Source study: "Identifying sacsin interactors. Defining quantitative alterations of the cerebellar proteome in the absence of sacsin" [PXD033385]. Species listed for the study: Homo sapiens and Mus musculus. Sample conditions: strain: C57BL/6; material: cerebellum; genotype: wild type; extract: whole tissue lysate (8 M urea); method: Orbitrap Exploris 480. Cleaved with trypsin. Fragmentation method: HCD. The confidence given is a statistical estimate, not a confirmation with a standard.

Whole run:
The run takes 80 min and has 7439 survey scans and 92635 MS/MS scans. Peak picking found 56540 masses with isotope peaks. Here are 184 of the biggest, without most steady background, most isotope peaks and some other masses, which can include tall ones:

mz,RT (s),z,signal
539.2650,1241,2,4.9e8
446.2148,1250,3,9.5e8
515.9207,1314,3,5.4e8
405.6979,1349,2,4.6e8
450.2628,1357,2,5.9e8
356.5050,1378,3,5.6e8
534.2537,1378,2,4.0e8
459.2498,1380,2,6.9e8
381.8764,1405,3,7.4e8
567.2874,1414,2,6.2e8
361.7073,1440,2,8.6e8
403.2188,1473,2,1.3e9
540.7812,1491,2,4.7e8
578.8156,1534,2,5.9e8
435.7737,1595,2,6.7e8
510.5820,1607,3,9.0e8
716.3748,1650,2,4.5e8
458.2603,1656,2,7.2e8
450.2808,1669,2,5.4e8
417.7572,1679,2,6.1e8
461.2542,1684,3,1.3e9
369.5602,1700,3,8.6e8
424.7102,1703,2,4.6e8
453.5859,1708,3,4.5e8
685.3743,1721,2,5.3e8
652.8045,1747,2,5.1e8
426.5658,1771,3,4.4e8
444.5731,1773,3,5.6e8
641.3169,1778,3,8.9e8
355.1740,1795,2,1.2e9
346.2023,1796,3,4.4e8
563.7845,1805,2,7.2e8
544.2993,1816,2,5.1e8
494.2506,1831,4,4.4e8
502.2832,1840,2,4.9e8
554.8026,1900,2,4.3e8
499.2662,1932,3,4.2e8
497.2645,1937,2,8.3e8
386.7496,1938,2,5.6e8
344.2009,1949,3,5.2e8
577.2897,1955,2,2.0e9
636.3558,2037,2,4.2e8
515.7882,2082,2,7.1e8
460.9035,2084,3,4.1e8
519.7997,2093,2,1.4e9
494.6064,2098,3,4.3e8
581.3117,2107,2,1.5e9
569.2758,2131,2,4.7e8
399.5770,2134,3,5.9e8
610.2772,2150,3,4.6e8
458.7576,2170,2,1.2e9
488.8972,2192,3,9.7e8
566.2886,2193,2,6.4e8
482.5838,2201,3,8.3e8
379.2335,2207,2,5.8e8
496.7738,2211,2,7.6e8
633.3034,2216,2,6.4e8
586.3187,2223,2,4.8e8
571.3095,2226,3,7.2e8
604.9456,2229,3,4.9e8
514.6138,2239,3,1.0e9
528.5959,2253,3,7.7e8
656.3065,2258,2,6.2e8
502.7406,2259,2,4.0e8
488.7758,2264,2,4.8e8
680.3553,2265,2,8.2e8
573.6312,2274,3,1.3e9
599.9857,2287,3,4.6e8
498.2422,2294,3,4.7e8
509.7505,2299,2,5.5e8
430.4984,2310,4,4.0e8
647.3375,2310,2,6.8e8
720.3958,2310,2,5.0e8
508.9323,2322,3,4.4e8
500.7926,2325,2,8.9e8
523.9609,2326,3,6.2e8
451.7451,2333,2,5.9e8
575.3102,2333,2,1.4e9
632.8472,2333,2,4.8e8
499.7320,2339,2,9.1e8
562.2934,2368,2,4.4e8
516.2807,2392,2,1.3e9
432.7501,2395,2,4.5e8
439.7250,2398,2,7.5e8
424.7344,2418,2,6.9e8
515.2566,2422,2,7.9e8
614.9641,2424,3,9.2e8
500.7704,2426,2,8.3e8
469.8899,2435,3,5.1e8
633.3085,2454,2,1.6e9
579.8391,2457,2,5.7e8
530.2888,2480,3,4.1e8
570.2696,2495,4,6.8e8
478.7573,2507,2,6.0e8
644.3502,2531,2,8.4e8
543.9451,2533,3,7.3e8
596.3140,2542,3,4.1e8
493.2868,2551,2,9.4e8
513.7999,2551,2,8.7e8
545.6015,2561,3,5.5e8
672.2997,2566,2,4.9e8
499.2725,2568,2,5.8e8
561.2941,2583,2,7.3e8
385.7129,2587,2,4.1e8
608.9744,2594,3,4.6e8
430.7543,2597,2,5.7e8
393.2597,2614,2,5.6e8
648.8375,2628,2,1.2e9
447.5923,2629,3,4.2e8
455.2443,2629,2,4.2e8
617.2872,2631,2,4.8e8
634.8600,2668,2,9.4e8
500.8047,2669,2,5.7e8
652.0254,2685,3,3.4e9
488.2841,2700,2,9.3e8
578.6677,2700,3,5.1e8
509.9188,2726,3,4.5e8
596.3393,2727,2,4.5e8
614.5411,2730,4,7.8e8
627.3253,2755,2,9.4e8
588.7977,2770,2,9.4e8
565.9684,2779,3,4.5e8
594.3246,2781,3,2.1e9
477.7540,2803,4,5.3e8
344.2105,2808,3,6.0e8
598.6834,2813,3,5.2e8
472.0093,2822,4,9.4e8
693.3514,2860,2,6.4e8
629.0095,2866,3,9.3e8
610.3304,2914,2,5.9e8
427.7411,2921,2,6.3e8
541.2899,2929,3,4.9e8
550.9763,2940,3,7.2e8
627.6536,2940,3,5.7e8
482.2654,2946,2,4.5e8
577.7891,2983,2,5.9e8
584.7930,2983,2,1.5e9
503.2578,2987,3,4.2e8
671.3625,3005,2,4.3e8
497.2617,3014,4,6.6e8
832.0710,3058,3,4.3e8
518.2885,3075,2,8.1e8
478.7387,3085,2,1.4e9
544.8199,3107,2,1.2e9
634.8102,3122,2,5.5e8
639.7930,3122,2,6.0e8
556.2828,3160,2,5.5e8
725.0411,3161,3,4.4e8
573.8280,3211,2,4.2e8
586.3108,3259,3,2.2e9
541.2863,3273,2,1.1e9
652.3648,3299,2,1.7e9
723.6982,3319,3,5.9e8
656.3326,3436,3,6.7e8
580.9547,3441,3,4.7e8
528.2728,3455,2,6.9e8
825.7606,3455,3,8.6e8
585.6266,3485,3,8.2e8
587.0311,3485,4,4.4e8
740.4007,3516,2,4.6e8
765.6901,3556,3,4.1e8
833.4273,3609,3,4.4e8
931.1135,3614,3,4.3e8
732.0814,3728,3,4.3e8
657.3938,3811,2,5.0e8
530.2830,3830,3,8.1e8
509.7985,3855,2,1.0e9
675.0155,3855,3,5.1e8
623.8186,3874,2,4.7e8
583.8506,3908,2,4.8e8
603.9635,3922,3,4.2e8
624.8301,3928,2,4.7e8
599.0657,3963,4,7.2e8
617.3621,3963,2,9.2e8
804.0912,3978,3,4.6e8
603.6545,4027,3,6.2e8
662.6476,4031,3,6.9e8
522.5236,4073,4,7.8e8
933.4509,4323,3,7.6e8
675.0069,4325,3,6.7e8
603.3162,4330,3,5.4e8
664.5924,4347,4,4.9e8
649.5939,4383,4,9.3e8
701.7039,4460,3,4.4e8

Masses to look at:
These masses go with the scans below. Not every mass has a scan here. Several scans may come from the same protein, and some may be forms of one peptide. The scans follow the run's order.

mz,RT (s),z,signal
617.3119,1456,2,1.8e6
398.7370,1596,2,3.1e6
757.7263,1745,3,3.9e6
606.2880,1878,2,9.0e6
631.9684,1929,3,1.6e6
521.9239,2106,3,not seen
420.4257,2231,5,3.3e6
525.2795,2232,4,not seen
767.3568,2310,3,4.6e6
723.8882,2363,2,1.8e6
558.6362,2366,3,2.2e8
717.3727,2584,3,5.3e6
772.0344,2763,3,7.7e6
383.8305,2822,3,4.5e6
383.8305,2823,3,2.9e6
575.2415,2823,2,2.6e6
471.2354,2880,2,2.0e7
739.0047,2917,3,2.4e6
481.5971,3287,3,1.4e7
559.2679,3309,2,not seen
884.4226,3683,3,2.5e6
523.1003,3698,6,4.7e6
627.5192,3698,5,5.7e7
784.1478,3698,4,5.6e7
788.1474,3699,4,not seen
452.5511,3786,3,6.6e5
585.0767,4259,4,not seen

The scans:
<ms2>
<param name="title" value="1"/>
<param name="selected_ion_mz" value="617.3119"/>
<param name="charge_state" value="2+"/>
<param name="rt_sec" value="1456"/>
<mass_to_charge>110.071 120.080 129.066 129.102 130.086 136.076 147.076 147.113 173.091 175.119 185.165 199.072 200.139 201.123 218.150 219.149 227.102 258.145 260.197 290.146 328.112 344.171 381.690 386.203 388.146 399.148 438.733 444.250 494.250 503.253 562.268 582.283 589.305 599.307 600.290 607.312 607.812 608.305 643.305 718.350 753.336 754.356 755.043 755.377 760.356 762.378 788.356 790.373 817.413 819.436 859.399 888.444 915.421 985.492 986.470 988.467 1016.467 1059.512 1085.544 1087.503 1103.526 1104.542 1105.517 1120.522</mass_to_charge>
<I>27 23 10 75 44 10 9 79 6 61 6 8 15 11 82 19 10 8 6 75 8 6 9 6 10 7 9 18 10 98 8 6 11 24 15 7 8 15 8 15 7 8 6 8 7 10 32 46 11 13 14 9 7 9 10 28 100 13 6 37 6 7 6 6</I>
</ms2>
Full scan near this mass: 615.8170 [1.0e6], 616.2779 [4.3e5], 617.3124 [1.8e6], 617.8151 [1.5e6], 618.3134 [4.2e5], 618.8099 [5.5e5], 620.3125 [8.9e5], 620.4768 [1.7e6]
Top candidate: LDEREFPEAK
ID confidence: 0.90
Protein: Glutamate receptor 3 (Gria3, Q9Z2W9)
Fragment annotation: y1 147.113 | y2 218.150 | y7^2 438.733 | y8^2 503.253 | y9 1120.522 | b5 643.305 | b6 790.373 | b8 1016.467 | b9 1087.503 | y1-H2O 129.102 | y1-NH3 130.086 | y2-H2O 200.139 | y8-NH3 988.467 | y8-H2O^2 494.250 | a2 201.123 | a6 762.378 | a9 1059.512 | parent-H2O^2 608.305 | int PE 227.102 | imm. F 120.080

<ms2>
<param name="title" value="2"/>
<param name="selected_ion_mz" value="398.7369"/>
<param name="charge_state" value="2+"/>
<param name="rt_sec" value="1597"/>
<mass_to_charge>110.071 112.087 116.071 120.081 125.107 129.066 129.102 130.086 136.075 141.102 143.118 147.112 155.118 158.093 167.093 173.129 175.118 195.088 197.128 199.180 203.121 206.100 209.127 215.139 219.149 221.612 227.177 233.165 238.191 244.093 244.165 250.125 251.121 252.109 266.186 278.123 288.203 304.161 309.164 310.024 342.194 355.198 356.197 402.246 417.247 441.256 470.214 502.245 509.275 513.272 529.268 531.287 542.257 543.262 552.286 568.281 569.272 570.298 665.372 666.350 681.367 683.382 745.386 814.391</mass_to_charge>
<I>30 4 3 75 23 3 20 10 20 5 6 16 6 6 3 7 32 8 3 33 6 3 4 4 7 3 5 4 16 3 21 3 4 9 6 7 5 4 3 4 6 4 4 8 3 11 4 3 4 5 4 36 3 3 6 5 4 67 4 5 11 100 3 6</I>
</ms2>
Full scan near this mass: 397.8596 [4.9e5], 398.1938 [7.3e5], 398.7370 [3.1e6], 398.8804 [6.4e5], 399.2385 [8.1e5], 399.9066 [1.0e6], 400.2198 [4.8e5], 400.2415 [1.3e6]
Top candidate: ILGQTHK
ID confidence: 0.80
Protein: Glucose-6-phosphatase catalytic subunit 1 (G6pc1, P35576), if the peptide is right
Fragment annotation: y1 147.112 | y4 513.272 | y5 570.298 | y6 683.382 | y6^2 342.194 | b2 227.177 | y1-H2O 129.102 | y1-NH3 130.086 | y5-H2O 552.286 | y6-H2O 665.372 | y6-NH3 666.350 | b3-H2O 266.186 | a2 199.180 | imm. H 110.071

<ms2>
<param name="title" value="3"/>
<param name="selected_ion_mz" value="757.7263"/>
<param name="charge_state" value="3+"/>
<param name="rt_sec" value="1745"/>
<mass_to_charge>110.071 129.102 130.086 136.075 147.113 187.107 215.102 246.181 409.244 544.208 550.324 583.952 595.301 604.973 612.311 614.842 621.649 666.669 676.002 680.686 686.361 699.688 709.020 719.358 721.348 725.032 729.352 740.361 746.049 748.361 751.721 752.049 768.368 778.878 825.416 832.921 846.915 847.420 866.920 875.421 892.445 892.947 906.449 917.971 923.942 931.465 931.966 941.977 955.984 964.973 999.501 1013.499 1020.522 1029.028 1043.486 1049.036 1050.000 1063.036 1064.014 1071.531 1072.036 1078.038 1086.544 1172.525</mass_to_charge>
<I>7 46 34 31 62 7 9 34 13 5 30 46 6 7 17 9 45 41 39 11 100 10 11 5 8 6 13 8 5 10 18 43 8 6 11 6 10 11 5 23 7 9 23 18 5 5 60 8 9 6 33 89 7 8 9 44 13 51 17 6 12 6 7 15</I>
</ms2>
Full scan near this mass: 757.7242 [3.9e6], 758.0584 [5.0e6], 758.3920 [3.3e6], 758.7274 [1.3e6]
Top candidate: VDSGYRVHEELRNHGLYVK
ID confidence: 0.99
Protein: Neutral alpha-glucosidase AB (Ganab, Q8BHN3)
Fragment annotation: y1 147.113 | y2 246.181 | y3 409.244 | y9^2 550.324 | y10^2 614.842 | y17^2 1029.028 | y17^3 686.361 | y18^2 1086.544 | b2 215.102 | b9 1043.486 | b10 1172.525 | b14^2 846.915 | b15^2 875.421 | b16^2 931.966 | b17^2 1013.499 | b18^2 1063.036 | y1-H2O 129.102 | y1-NH3 130.086 | y17-NH3^2 1020.522 | y18-NH3^2 1078.038 | b15-NH3^2 866.920 | a2 187.107 | parent-H2O^3 751.721 | parent-NH3^3 752.049 | imm. H 110.071 | imm. Y 136.075 | b14^2 13C 847.420

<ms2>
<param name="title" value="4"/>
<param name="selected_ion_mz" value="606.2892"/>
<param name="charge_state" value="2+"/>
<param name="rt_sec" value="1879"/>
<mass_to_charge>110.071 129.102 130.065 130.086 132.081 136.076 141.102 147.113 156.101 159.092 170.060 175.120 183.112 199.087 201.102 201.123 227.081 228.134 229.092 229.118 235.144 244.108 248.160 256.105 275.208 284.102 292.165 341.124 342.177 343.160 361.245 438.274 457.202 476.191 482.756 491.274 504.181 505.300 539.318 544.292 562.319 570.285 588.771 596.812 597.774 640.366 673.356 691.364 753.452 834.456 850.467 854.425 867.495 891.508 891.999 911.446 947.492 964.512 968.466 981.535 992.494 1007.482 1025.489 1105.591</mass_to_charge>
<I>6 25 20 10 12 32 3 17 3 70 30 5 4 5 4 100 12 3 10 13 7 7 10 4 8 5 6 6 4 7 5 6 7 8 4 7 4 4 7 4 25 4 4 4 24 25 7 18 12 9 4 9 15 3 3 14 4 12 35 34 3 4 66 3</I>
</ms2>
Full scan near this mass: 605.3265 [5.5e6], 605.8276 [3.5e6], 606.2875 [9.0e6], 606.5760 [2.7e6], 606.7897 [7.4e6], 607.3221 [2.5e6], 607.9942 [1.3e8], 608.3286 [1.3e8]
Top candidate: WGGGYEGGSLTK
ID confidence: 0.99
Protein: Diacylglycerol kinase gamma (Dgkg, Q91WG7)
Fragment annotation: y1 147.113 | y2 248.160 | y3 361.245 | y5 505.300 | y6 562.319 | y7 691.364 | y8 854.425 | y9 911.446 | y10 968.466 | y11 1025.489 | b2 244.108 | y1-H2O 129.102 | y1-NH3 130.086 | y7-H2O 673.356 | y11-H2O 1007.482 | parent-NH3^2 597.774 | int SL-H2O 183.112 | int SL 201.123 | imm. Y 136.076 | imm. W 159.092

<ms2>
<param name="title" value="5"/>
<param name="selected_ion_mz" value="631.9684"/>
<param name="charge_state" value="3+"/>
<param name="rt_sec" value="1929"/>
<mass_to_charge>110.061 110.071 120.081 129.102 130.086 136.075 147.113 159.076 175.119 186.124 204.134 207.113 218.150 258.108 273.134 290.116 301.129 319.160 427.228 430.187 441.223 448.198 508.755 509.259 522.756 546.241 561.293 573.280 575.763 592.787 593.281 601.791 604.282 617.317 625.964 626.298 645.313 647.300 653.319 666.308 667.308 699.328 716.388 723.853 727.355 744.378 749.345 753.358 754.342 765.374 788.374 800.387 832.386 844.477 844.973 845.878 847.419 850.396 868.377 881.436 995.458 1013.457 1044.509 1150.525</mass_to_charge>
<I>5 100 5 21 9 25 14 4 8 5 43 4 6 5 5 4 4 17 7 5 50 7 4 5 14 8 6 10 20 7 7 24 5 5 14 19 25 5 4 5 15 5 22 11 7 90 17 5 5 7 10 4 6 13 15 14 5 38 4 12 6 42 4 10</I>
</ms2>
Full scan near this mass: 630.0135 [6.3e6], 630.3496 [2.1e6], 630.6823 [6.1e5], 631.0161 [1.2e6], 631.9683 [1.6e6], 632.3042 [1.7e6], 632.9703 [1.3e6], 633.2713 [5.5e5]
Top candidate: RGQTCVVHYTGMLEDGK
ID confidence: 0.99
Protein: Peptidyl-prolyl cis-trans isomerase FKBP1A (Fkbp1a, P26883)
Fragment annotation: y1 147.113 | y2 204.134 | y3 319.160 | y4 448.198 | y5 561.293 | y7 749.345 | y8 850.396 | y9 1013.457 | y10 1150.525 | y10^2 575.763 | b5 546.241 | b6 645.313 | b7 744.378 | b8 881.436 | b8^2 441.223 | b9 1044.509 | b9^2 522.756 | b10^2 573.280 | b11^2 601.791 | b12^2 667.308 | b13^2 723.853 | b14^2 788.374 | b15^2 845.878 | y1-H2O 129.102 | y1-NH3 130.086 | y2-H2O 186.124 | y4-H2O 430.187 | y8-H2O 832.386 | y9-H2O 995.458 | y12-NH3^2 666.308 | b7-NH3 727.355 | b11-H2O^2 592.787 | b11-NH3^2 593.281 | a6 617.317 | a7 716.388 | parent-H2O^3 625.964 | parent-NH3^3 626.298 | int TG 159.076 | int HY-CO 273.134 | int TGM 290.116 | int HY 301.129 | imm. H 110.071 | imm. Y 136.075

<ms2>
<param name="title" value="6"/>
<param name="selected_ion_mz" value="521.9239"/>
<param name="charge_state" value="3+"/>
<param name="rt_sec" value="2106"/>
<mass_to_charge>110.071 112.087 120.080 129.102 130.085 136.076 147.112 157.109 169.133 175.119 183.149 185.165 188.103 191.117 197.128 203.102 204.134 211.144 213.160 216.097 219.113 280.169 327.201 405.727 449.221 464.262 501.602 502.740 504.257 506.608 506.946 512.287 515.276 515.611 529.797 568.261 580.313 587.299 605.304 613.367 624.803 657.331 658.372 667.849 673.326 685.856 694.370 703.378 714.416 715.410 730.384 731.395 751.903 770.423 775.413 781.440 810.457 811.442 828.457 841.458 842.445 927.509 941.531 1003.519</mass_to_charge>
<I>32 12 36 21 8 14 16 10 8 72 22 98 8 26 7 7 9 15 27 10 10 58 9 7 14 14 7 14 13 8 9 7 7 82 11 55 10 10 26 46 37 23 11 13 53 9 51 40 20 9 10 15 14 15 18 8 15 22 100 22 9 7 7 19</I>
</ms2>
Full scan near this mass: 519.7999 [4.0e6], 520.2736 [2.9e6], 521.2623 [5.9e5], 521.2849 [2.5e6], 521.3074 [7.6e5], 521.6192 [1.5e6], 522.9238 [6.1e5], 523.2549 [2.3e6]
Top candidate: AFPLMGETQERER
ID confidence: 0.90
Protein: PH and SEC7 domain-containing protein 2 (Psd2, Q6P1I6)
Fragment annotation: y1 175.119 | y8^2 502.740 | y9^2 568.261 | y10^2 624.803 | y11^2 673.326 | y11^3 449.221 | b2 219.113 | y1-H2O 157.109 | a2 191.117 | imm. R-NH3 112.087 | imm. F 120.080
Probable co-eluting peptide: RAFETVAIDRLDR, charge 3, m/z 521.28; its peaks: b4 504.257 | b5 605.304 | b7 775.413 | b9 1003.519

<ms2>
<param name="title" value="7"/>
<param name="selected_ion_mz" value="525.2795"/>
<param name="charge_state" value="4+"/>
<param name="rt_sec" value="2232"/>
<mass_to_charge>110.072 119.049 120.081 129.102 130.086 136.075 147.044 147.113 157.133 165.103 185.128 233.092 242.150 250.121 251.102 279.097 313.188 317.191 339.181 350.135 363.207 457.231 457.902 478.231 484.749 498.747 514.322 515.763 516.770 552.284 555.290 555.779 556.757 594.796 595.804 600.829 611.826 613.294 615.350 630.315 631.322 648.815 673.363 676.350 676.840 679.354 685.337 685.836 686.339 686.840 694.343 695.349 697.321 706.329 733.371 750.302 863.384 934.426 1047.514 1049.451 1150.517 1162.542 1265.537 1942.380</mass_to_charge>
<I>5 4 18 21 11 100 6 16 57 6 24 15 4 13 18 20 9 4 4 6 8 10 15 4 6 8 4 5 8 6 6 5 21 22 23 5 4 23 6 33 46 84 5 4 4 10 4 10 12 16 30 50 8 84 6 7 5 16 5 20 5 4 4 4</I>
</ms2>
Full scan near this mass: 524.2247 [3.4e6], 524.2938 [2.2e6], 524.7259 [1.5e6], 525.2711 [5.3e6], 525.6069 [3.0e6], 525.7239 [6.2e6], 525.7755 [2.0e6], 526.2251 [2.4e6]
Top candidate: FQC[+57.0215]RLPGHLLENPNFKK
ID confidence: 0.90
Protein: Metabotropic glutamate receptor 1 (Grm1, P97772)
Fragment annotation: y1 147.113 | y5^2 317.191 | b8^2 498.747 | b9^2 555.290 | b10^2 611.826 | b11^2 676.350 | b12^2 733.371 | y1-H2O 129.102 | y1-NH3 130.086 | imm. H 110.072 | imm. F 120.081

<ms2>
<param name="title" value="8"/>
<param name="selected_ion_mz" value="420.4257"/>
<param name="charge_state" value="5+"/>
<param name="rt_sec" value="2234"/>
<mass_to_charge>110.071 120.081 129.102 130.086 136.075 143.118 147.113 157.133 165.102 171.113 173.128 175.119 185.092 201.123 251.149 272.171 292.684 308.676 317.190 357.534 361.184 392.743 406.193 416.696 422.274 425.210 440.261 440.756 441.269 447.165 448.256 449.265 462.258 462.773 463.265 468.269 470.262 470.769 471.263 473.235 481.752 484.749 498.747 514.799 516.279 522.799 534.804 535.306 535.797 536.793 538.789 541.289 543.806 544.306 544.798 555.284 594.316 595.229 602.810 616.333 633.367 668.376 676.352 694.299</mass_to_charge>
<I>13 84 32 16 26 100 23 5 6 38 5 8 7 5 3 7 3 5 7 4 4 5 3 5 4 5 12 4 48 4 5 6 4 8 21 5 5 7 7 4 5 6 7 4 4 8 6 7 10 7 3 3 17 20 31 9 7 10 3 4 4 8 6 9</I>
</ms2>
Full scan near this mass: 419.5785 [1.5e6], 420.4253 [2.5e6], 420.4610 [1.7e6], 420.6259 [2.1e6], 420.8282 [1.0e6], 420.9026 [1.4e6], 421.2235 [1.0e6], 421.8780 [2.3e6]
The same neutral mass as scan 7, in a different charge state and at about the same time. The peaks in common include that scan's b8^2, b9^2, b11^2, y1 and y5^2.
Top candidate: FQC[+57.0215]RLPGHLLENPNFKK
ID confidence: 0.90
Protein: Metabotropic glutamate receptor 1 (Grm1, P97772)
Fragment annotation: y1 147.113 | y3 422.274 | y5 633.367 | y5^2 317.190 | b8^2 498.747 | b9^2 555.284 | b11^2 676.352 | y1-H2O 129.102 | y1-NH3 130.086 | y5-NH3 616.333 | y5-NH3^2 308.676 | int LLEN 470.262 | imm. H 110.071 | imm. F 120.081

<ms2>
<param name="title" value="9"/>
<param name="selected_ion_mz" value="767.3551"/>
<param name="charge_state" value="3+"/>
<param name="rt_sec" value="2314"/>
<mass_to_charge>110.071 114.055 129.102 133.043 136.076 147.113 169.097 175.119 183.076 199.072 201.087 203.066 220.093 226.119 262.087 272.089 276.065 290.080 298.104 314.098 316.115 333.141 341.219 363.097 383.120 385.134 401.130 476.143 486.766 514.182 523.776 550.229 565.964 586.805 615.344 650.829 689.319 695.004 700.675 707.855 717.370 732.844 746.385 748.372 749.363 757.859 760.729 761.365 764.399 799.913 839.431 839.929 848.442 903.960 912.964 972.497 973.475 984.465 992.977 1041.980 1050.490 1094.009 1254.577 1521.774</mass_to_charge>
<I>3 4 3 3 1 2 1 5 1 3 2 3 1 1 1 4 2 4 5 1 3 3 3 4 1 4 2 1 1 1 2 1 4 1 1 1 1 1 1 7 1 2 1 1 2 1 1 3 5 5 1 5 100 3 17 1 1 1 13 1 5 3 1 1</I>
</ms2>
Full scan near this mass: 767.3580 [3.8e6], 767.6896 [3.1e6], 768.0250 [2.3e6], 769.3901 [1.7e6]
Top candidate: [+42.0106]-ASDC[+57.0215]EPALNQAESRNPTLER
ID confidence: 0.99
Protein: Neurochondrin (Ncdn, Q9Z0E0)
Fragment annotation: y1 175.119 | y5 615.344 | y8^2 486.766 | y10^2 586.805 | y11^2 650.829 | y12^2 707.855 | y13^2 764.399 | y14^2 799.913 | y15^2 848.442 | y16^2 912.964 | y17^2 992.977 | y18^2 1050.490 | y19^2 1094.009 | b1 114.055 | b2 201.087 | b3 316.115 | b4 476.143 | y15-H2O^2 839.431 | y15-NH3^2 839.929 | y16-H2O^2 903.960 | y17-NH3^2 984.465 | y18-NH3^2 1041.980 | b2-H2O 183.076 | b3-H2O 298.104 | int PA 169.097 | int SD 203.066 | int C[+57.0215]E-CO 262.087 | int DC[+57.0215] 276.065 | int C[+57.0215]E 290.080 | int SDC[+57.0215] 363.097 | imm. C(cam) 133.043

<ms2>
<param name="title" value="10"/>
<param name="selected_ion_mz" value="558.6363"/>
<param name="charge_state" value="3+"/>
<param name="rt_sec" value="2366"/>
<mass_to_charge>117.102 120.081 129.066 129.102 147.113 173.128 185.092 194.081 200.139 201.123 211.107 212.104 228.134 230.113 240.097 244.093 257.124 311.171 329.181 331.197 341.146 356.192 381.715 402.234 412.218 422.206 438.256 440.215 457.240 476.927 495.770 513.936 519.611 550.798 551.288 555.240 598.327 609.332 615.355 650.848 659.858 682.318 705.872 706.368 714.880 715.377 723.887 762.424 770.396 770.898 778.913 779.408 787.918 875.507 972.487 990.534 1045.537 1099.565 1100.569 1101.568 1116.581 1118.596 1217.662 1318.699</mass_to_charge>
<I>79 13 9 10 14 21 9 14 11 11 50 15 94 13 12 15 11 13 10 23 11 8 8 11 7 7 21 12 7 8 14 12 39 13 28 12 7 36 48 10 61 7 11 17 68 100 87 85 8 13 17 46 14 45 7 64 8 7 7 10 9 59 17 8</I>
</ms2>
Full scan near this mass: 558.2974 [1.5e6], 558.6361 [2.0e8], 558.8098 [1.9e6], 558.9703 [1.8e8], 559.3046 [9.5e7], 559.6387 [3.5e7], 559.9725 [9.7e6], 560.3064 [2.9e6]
Top candidate: VQQTVQDLFGRAPSK
ID confidence: 0.99
Protein: Stress-70 protein, mitochondrial (Hspa9, P38647)
Fragment annotation: y1 147.113 | y3 331.197 | y4 402.234 | y6 615.355 | y7 762.424 | y7^2 381.715 | y8 875.507 | y8^2 438.256 | y9 990.534 | y9^2 495.770 | y10 1118.596 | y11 1217.662 | y11^2 609.332 | y12 1318.699 | y12^2 659.858 | y13^2 723.887 | y14^2 787.918 | b2 228.134 | b3 356.192 | b4 457.240 | y1-H2O 129.102 | y6-NH3 598.327 | y10-NH3 1101.568 | y10-H2O^2 550.798 | y10-NH3^2 551.288 | y12-H2O^2 650.848 | y13-H2O^2 714.880 | y13-NH3^2 715.377 | y14-H2O^2 778.913 | y14-NH3^2 779.408 | b2-NH3 211.107 | b4-NH3 440.215 | a2 200.139 | int TV-CO 173.128 | int PS 185.092 | int TV 201.123 | int QT-H2O 212.104 | int QT 230.113 | int QD 244.093 | int QQ 257.124 | int QTV-H2O 311.171 | int QTV 329.181 | imm. F 120.081

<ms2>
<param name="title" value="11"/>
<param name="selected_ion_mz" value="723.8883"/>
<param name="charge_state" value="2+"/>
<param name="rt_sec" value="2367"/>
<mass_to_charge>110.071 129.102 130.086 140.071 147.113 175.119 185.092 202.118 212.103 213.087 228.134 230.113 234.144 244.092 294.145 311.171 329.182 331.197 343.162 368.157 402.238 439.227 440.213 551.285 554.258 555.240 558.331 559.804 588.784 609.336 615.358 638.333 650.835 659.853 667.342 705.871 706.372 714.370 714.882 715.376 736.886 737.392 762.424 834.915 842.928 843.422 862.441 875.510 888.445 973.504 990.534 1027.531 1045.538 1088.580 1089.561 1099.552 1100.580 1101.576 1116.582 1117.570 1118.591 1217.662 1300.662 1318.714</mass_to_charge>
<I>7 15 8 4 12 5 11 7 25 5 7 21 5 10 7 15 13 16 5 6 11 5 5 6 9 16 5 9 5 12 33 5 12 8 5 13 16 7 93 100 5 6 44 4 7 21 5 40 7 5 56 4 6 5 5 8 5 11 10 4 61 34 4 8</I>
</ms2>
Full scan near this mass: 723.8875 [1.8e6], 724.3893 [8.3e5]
Relative to scan 10, this peptide measures about 227.13 Da lighter. Shared peaks include that scan's y7, y8, y9, y10, y11, y11^2, y12 and y12^2. Shifted by that mass: that scan's b4 to 230.113 (b2 here).
Top candidate: QTVQDLFGRAPSK
ID confidence: 0.99
Protein: Stress-70 protein, mitochondrial (Hspa9, P38647)
Fragment annotation: y1 147.113 | y2 234.144 | y3 331.197 | y4 402.238 | y5 558.331 | y6 615.358 | y7 762.424 | y8 875.510 | y9 990.534 | y10 1118.591 | y10^2 559.804 | y11 1217.662 | y11^2 609.336 | y12 1318.714 | y12^2 659.853 | b2 230.113 | b3 329.182 | b9 1045.538 | b10 1116.582 | b12 1300.662 | b12^2 650.835 | y1-H2O 129.102 | y1-NH3 130.086 | y9-NH3 973.504 | y10-H2O 1100.580 | y10-NH3 1101.576 | y10-NH3^2 551.285 | b2-H2O 212.103 | b2-NH3 213.087 | b3-H2O 311.171 | b4-H2O 439.227 | b4-NH3 440.213 | b5-H2O 554.258 | b5-NH3 555.240 | b6-H2O 667.342 | b9-H2O 1027.531 | b10-NH3 1099.552 | a2 202.118 | a10 1088.580 | parent-H2O^2 714.882 | parent-NH3^2 715.376 | int PS 185.092 | int VQ 228.134 | int QD 244.092 | int VQD 343.162

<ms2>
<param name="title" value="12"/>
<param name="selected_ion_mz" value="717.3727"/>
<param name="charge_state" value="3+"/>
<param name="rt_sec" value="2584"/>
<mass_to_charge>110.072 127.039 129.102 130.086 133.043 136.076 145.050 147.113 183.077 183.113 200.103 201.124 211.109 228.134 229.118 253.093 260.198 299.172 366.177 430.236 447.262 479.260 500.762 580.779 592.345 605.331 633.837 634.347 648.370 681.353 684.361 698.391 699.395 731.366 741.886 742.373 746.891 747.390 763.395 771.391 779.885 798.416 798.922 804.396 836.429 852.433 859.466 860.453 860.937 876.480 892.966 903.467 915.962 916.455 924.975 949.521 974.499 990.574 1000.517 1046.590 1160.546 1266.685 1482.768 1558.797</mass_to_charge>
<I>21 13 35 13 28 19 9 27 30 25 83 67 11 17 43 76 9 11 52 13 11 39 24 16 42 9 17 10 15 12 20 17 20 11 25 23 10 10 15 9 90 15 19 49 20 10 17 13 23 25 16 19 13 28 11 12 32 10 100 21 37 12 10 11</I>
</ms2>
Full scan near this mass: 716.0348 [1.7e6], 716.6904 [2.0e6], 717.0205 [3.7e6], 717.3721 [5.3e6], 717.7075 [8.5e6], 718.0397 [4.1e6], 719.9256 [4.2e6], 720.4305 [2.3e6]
Top candidate: DHILLPTSIC[+57.0215]PVSGDRQGGK
ID confidence: 0.99
Protein: Diacylglycerol kinase gamma (Dgkg, Q91WG7)
Fragment annotation: y1 147.113 | y8 804.396 | y9 903.467 | y10 1000.517 | y10^2 500.762 | y11 1160.546 | y11^2 580.779 | y14^2 731.366 | y15^2 779.885 | y16^2 836.429 | y17^2 892.966 | y18^2 949.521 | b2 253.093 | b3 366.177 | b4 479.260 | b5 592.345 | y1-H2O 129.102 | y1-NH3 130.086 | b8-H2O 859.466 | b8-H2O^2 430.236 | int SI-H2O 183.113 | int SI 201.124 | imm. H 110.072 | imm. C(cam) 133.043

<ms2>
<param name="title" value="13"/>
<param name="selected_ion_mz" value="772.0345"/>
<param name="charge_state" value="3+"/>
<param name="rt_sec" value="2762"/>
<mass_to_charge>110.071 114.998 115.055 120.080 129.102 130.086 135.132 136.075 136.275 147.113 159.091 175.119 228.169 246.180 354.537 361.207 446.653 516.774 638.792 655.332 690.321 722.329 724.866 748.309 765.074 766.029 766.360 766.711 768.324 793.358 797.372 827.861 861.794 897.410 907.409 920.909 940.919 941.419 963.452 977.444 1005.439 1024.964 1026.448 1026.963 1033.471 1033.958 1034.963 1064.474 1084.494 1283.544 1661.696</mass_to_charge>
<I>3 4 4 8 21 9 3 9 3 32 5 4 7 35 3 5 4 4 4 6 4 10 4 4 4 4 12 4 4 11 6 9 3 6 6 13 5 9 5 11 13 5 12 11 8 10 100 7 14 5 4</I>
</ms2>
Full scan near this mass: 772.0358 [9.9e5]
Top candidate: RYICGEAPDYDRSQWLDVK
ID confidence: 0.99
Protein: Glutathione S-transferase Mu 5 (Gstm5, P48774)
Fragment annotation: y1 147.113 | y2 246.180 | y3 361.207 | y10^2 655.332 | y16^2 941.419 | b6 722.329 | b7 793.358 | b9 1005.439 | b11 1283.544 | b14^2 827.861 | b15^2 920.909 | b16^2 977.444 | b17^2 1034.963 | b18^2 1084.494 | y1-H2O 129.102 | y1-NH3 130.086 | y2-H2O 228.169 | b17-NH3^2 1026.448 | parent-H2O^3 766.029 | parent-NH3^3 766.360 | imm. Y 136.075 | imm. W 159.091

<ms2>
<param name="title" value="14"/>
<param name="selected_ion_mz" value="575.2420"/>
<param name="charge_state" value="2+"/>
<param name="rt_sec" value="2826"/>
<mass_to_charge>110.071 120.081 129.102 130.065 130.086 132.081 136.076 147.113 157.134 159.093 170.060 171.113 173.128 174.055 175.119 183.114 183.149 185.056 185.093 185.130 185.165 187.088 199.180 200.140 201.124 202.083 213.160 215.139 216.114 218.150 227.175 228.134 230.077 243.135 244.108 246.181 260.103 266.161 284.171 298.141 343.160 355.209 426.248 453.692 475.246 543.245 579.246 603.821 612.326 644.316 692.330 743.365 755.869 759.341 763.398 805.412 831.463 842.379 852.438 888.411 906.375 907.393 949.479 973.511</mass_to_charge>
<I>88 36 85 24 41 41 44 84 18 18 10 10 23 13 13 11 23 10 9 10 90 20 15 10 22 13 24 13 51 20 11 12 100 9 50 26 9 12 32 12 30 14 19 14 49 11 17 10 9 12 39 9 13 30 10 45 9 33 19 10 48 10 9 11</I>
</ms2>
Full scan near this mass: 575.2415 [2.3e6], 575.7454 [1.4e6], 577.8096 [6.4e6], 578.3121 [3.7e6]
Top candidate: GWM[+15.9949]DW[+31.9898]AAHK
ID confidence: 0.90
Protein: Protein NDRG2 (Ndrg2, Q9QYG0)
Fragment annotation: y1 147.113 | y2 284.171 | y3 355.209 | y4 426.248 | y5 644.316 | y6 759.341 | y7 906.375 | y7^2 453.692 | b2 244.108 | y1-H2O 129.102 | y1-NH3 130.086 | y2-H2O 266.161 | y7-CH4SO 842.379 | a2 216.114 | parent-CH4SO^2 543.245 | imm. H 110.071 | imm. W 159.093

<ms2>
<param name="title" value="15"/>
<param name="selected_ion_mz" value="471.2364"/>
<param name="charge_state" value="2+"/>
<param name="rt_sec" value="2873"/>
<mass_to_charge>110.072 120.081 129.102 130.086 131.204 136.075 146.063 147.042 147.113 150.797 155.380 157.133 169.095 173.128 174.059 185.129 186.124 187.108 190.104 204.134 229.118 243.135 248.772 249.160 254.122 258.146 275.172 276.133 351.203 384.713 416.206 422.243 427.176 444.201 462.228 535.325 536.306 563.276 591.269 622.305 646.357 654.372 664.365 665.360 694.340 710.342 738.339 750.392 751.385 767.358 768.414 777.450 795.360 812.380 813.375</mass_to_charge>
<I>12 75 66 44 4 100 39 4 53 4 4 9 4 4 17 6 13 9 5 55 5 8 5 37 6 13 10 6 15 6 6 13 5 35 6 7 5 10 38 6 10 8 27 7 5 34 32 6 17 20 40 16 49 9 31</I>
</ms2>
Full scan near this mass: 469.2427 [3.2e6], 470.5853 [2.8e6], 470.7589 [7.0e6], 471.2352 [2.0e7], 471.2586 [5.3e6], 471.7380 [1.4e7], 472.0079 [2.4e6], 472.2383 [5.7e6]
Top candidate: [+42.0106]-MNRFFGK
ID confidence: 0.99
Protein: Charged multivesicular body protein 5 (Chmp5, Q9D7S9)
Fragment annotation: y1 147.113 | y2 204.134 | y3 351.203 | y5 654.372 | y6 768.414 | y6^2 384.713 | b1 174.059 | b3 444.201 | b4 591.269 | b5 738.339 | b6 795.360 | y1-H2O 129.102 | y1-NH3 130.086 | y2-H2O 186.124 | y2-NH3 187.108 | y6-NH3 751.385 | b3-NH3 427.176 | a1 146.063 | a3 416.206 | a4 563.276 | a5 710.342 | parent-H2O^2 462.228 | imm. F 120.081

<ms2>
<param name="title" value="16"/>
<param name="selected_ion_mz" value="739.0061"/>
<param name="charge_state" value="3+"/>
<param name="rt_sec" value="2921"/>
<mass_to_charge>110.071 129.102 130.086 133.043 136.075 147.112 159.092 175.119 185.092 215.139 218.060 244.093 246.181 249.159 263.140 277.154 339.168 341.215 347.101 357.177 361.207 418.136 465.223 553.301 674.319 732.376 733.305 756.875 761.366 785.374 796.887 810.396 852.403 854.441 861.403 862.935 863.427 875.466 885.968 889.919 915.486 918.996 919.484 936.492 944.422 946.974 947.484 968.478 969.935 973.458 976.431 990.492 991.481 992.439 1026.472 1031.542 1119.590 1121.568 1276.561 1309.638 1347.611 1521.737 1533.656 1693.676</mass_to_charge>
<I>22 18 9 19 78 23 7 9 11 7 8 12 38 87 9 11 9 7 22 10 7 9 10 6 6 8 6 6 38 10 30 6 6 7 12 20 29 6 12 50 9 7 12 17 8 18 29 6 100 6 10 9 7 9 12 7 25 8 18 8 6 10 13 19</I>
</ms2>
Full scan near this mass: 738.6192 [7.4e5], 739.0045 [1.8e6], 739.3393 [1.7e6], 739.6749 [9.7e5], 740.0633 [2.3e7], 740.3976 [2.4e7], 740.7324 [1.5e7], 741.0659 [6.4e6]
Relative to scan 13, this peptide measures about 99.09 Da lighter. The peaks in common include that scan's y1, y2 and y3.
Top candidate: YIC[+57.0215]GEAPDYDRSQWLDVK
ID confidence: 0.99
Protein: Glutathione S-transferase Mu 5 (Gstm5, P48774)
Fragment annotation: y1 147.112 | y2 246.181 | y3 361.207 | y7 875.466 | y12 1521.737 | y12^2 761.366 | y13^2 796.887 | y14^2 861.403 | y15^2 889.919 | y16^2 969.935 | y17^2 1026.472 | b2 277.154 | y1-H2O 129.102 | y1-NH3 130.086 | y14-H2O^2 852.403 | a2 249.159 | int C[+57.0215]G 218.060 | int C[+57.0215]GE 347.101 | int C[+57.0215]GEA 418.136 | imm. C(cam) 133.043 | imm. Y 136.075 | imm. W 159.092

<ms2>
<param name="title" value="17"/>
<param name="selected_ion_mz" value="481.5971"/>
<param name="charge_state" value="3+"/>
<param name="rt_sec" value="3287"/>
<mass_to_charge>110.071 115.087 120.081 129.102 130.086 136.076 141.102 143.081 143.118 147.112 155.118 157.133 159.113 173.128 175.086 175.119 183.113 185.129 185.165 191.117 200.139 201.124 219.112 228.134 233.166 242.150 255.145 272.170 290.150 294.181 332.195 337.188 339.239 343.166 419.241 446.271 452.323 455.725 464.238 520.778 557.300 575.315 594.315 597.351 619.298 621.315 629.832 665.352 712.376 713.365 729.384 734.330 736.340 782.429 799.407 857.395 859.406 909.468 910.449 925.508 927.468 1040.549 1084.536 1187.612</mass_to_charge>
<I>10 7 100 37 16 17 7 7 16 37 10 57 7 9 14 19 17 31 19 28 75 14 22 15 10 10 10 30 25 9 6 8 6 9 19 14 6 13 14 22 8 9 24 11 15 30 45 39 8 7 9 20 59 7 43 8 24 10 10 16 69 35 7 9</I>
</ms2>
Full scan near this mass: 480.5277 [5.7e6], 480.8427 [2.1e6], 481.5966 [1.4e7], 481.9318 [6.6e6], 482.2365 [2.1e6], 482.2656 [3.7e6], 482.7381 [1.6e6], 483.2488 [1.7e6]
Top candidate: IAAFLQSDRFFK
ID confidence: 0.99
Protein: Glutathione S-transferase Mu 5 (Gstm5, P48774)
Fragment annotation: y1 147.112 | y2 294.181 | y4 597.351 | y5 712.376 | y6 799.407 | y7 927.468 | y7^2 464.238 | y8 1040.549 | y8^2 520.778 | y9 1187.612 | y9^2 594.315 | y10^2 629.832 | y11^2 665.352 | b2 185.129 | y1-H2O 129.102 | y1-NH3 130.086 | y7-NH3 910.449 | y7-NH3^2 455.725 | y10-NH3^2 621.315 | a2 157.133 | int AA-CO 115.087 | int AA 143.081 | int AF-CO 191.117 | int AF 219.112 | int LQ 242.150 | int AAF 290.150 | int AFL 332.195 | imm. F 120.081

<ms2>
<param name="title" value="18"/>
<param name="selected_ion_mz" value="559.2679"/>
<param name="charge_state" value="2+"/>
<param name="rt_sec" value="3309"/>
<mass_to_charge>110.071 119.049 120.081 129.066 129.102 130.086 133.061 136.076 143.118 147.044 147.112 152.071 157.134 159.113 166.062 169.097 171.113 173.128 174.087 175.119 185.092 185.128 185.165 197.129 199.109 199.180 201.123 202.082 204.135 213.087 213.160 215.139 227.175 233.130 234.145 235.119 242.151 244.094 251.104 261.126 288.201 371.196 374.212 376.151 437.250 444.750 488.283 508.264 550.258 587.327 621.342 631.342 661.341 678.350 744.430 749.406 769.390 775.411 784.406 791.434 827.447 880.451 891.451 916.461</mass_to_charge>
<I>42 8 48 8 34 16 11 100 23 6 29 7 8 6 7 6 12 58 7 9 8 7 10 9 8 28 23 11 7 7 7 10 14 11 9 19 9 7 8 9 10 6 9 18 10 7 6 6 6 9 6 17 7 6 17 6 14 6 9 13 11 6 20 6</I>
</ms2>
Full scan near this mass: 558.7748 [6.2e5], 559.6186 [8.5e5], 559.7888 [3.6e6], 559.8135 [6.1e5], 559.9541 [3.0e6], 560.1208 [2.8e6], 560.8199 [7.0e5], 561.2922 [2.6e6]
Top candidate: NSFPFFGSSK
ID confidence: 0.90
Protein: Rapamycin-insensitive companion of mTOR (Rictor, Q6QI06)
Fragment annotation: y1 147.112 | y2 234.145 | y7 769.390 | y8 916.461 | b2 202.082 | y1-H2O 129.102 | y1-NH3 130.086 | a2 174.087 | parent-H2O^2 550.258 | imm. F 120.081

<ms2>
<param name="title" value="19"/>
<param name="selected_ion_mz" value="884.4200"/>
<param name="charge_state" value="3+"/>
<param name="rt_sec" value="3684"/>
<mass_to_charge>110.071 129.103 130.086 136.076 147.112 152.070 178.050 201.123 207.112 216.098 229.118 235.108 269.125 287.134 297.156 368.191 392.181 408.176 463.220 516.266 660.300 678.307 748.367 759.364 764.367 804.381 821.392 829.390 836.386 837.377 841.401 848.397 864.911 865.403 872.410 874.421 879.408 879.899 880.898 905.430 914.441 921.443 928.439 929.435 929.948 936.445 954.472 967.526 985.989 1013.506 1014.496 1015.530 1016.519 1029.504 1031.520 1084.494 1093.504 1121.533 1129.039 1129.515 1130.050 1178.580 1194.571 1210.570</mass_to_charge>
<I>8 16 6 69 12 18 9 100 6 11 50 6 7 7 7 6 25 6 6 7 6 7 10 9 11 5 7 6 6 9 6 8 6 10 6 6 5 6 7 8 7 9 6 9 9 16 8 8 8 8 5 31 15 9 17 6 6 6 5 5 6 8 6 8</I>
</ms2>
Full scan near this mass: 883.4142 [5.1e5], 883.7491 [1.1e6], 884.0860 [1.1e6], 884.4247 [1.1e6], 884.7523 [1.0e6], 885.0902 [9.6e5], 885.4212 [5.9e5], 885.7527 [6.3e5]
Top candidate: DLYANNVMSGGTTMYP[+15.9949]GIADRMQK isolated at M+2
ID confidence: 0.80
Could also be: DLYANNVMSGGTTMYPGIADRM[+15.9949]QK isolated at M+2 (0.05)
Protein: Actin, alpha skeletal muscle (Acta1, P68134)
Fragment annotation for the leading candidate: y1 147.112 | y6 748.367 | y9 1031.520 | y9^2 516.266 | y10 1194.571 | y13^2 764.367 | y15^2 821.392 | y16^2 864.911 | y21^2 1129.515 | b2 229.118 | b3 392.181 | b4 463.220 | y1-H2O 129.103 | y1-NH3 130.086 | y9-H2O 1013.506 | y9-NH3 1014.496 | a2 201.123 | int YA-CO 207.112 | int GGT 216.098 | int YA 235.108 | imm. Y 136.076

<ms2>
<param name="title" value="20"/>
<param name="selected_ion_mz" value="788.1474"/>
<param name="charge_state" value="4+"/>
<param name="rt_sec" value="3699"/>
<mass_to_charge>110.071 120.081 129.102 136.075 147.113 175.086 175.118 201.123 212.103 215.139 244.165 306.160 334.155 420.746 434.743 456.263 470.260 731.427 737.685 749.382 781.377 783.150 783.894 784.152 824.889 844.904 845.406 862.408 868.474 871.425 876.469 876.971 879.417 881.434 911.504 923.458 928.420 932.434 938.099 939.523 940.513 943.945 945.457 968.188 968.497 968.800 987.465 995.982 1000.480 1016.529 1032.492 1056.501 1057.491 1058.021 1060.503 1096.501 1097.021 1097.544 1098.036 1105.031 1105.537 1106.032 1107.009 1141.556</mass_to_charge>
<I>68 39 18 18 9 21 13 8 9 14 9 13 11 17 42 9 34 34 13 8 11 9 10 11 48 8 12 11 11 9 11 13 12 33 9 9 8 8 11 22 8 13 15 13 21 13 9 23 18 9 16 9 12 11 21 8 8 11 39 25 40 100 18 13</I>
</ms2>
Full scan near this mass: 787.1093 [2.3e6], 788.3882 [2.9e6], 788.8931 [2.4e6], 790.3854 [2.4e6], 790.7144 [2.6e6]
Top candidate: YRGIIQHAPNLENIELYW[+15.9949]NSYNNRR
ID confidence: 0.35
Protein: Protein NDRG2 (Ndrg2, Q9QYG0), if the peptide is right
Fragment annotation: y1 175.118 | y7 923.458 | y13^2 879.417 | y14^2 943.945 | y15^2 1000.480 | y16^2 1057.491 | y17^2 1106.032 | y17^3 737.685 | y18^2 1141.556 | b6 731.427 | b7 868.474 | b7^2 434.743 | b8 939.523 | b8^2 470.260 | y17-H2O^2 1097.021 | b18-NH3^2 1105.537 | parent-NH3^4 783.894 | int PN 212.103 | imm. H 110.071 | imm. Y 136.075

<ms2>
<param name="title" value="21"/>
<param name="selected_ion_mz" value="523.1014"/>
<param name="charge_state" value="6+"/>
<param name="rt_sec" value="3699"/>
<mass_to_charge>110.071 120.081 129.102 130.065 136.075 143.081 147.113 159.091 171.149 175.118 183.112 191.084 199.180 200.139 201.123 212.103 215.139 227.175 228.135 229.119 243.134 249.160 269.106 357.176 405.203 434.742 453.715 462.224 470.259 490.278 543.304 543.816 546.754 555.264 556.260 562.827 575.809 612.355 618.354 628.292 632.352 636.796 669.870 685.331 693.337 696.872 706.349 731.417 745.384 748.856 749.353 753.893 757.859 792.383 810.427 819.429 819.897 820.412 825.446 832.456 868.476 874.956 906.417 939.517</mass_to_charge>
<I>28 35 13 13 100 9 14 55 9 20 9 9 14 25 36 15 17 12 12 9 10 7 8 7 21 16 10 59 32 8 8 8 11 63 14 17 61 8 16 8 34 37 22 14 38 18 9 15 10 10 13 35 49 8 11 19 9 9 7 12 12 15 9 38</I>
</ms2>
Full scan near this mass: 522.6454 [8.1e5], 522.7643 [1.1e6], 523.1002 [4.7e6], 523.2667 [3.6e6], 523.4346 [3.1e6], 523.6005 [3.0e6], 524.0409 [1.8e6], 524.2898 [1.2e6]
Top candidate: YRGIIQHAPNLENIELYWNSYNNRR
ID confidence: 0.99
Protein: Protein NDRG2 (Ndrg2, Q9QYG0)
Fragment annotation: y1 175.118 | y6^2 405.203 | y7^2 462.224 | y8^2 555.264 | y9^2 636.796 | y10^2 693.337 | y11^2 757.859 | b4 490.278 | b6 731.417 | b7 868.476 | b7^2 434.742 | b8 939.517 | b8^2 470.259 | b10^2 575.809 | b11^2 632.352 | b12^2 696.872 | b13^2 753.893 | b14^2 810.427 | b15^2 874.956 | y7-NH3 906.417 | y7-NH3^2 453.715 | y8-NH3^2 546.754 | y11-H2O^2 748.856 | b13-NH3^2 745.384 | int II-CO 199.180 | int NL-CO 200.139 | int PN 212.103 | int LE-CO 215.139 | int II 227.175 | int NL 228.135 | int LE 243.134 | int NLE 357.176 | imm. H 110.071 | imm. Y 136.075 | imm. W 159.091 | y11-H2O^2 13C 749.353

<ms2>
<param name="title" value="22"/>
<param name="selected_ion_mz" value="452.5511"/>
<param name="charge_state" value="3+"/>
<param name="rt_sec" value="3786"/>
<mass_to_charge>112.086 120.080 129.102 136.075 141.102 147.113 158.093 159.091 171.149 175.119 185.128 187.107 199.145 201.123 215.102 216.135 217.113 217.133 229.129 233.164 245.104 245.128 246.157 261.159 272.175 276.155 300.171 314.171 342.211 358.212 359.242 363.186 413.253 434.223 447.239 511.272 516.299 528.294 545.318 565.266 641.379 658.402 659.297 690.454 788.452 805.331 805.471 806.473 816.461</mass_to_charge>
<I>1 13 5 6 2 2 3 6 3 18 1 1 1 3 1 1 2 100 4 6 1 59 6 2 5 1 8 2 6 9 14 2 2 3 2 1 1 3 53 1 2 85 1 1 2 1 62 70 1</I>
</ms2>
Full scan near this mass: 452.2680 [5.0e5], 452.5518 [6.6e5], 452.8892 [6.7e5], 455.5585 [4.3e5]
Top candidate: unassigned

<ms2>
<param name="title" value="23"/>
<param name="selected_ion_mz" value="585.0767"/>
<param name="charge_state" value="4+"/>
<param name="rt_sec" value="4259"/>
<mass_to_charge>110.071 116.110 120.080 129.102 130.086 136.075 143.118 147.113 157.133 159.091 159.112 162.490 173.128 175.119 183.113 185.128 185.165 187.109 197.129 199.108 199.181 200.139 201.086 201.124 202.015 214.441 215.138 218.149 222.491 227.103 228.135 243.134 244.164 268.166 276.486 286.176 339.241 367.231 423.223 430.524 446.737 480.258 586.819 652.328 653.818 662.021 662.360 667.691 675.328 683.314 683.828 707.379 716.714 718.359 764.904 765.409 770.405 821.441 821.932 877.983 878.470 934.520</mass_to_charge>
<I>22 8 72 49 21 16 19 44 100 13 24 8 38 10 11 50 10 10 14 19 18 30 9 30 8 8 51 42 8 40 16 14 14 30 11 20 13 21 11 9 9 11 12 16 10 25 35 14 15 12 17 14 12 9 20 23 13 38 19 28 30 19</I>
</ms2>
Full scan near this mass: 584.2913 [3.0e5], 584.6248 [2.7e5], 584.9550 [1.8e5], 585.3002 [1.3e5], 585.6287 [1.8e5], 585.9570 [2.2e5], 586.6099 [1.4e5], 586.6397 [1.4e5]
Top candidate: LENLLLLDLQHNRLSDGVFK
ID confidence: 0.99
Protein: Prolargin (Prelp, Q9JK53)
Fragment annotation: y1 147.113 | y3^2 197.129 | y6 652.328 | y7 765.409 | y10^2 586.819 | y12^2 707.379 | y13^2 764.904 | y14^2 821.441 | y15^2 877.983 | y16^2 934.520 | b2 243.134 | y1-H2O 129.102 | y1-NH3 130.086 | a2 215.138 | imm. H 110.071 | imm. F 120.080

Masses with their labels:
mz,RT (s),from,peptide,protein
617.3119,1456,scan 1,LDEREFPEAK,Gria3
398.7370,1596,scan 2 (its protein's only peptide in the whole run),ILGQTHK (uncertain),"G6pc1, if the peptide is right (rests on one peptide)"
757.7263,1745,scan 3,VDSGYRVHEELRNHGLYVK,Ganab
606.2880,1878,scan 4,WGGGYEGGSLTK,Dgkg
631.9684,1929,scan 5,RGQTCVVHYTGMLEDGK,Fkbp1a
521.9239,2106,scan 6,AFPLMGETQERER,Psd2
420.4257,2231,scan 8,FQC[+57.0215]RLPGHLLENPNFKK,Grm1
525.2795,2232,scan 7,FQC[+57.0215]RLPGHLLENPNFKK,Grm1
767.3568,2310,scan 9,[+42.0106]-ASDC[+57.0215]EPALNQAESRNPTLER,Ncdn
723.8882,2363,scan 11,QTVQDLFGRAPSK,Hspa9
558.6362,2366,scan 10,VQQTVQDLFGRAPSK,Hspa9
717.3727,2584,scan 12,DHILLPTSIC[+57.0215]PVSGDRQGGK,Dgkg
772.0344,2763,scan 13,RYICGEAPDYDRSQWLDVK,Gstm5
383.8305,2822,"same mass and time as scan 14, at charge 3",GWM[+15.9949]DW[+31.9898]AAHK,Ndrg2
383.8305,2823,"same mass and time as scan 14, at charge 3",GWM[+15.9949]DW[+31.9898]AAHK,Ndrg2
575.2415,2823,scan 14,GWM[+15.9949]DW[+31.9898]AAHK,Ndrg2
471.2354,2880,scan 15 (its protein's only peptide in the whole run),[+42.0106]-MNRFFGK,Chmp5 (rests on one peptide)
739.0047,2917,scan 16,YIC[+57.0215]GEAPDYDRSQWLDVK,Gstm5
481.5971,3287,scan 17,IAAFLQSDRFFK,Gstm5
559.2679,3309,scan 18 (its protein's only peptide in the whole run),NSFPFFGSSK,Rictor (rests on one peptide)
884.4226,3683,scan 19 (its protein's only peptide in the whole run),DLYANNVMSGGTTMYP[+15.9949]GIADRMQK isolated at M+2 (site uncertain),Acta1 (rests on one peptide)
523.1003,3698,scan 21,YRGIIQHAPNLENIELYWNSYNNRR,Ndrg2
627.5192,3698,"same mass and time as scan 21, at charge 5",YRGIIQHAPNLENIELYWNSYNNRR,Ndrg2
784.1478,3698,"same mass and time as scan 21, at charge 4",YRGIIQHAPNLENIELYWNSYNNRR,Ndrg2
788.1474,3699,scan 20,YRGIIQHAPNLENIELYW[+15.9949]NSYNNRR (only a guess),"Ndrg2, if the peptide is right"
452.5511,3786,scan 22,unknown,-
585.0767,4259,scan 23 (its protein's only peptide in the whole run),LENLLLLDLQHNRLSDGVFK,Prelp (rests on one peptide)

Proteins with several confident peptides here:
- Scans 4 and 12: 2 peptides of Diacylglycerol kinase gamma (Dgkg, Q91WG7). These scans cover residues 387-406 and 528-539 of its 788 residues.
- Scans 10 and 11: 2 peptides of Stress-70 protein, mitochondrial (Hspa9, P38647). These scans cover residues 395-409 of its 679 residues.
- Scans 13, 16 and 17: 3 peptides of Glutathione S-transferase Mu 5 (Gstm5, P48774). These scans cover residues 35-53 and 197-208 of its 224 residues.
- Scans 14 and 21: 2 peptides of Protein NDRG2 (Ndrg2, Q9QYG0). These scans cover residues 177-185 and 217-241 of its 371 residues. Scan 20 may belong here too.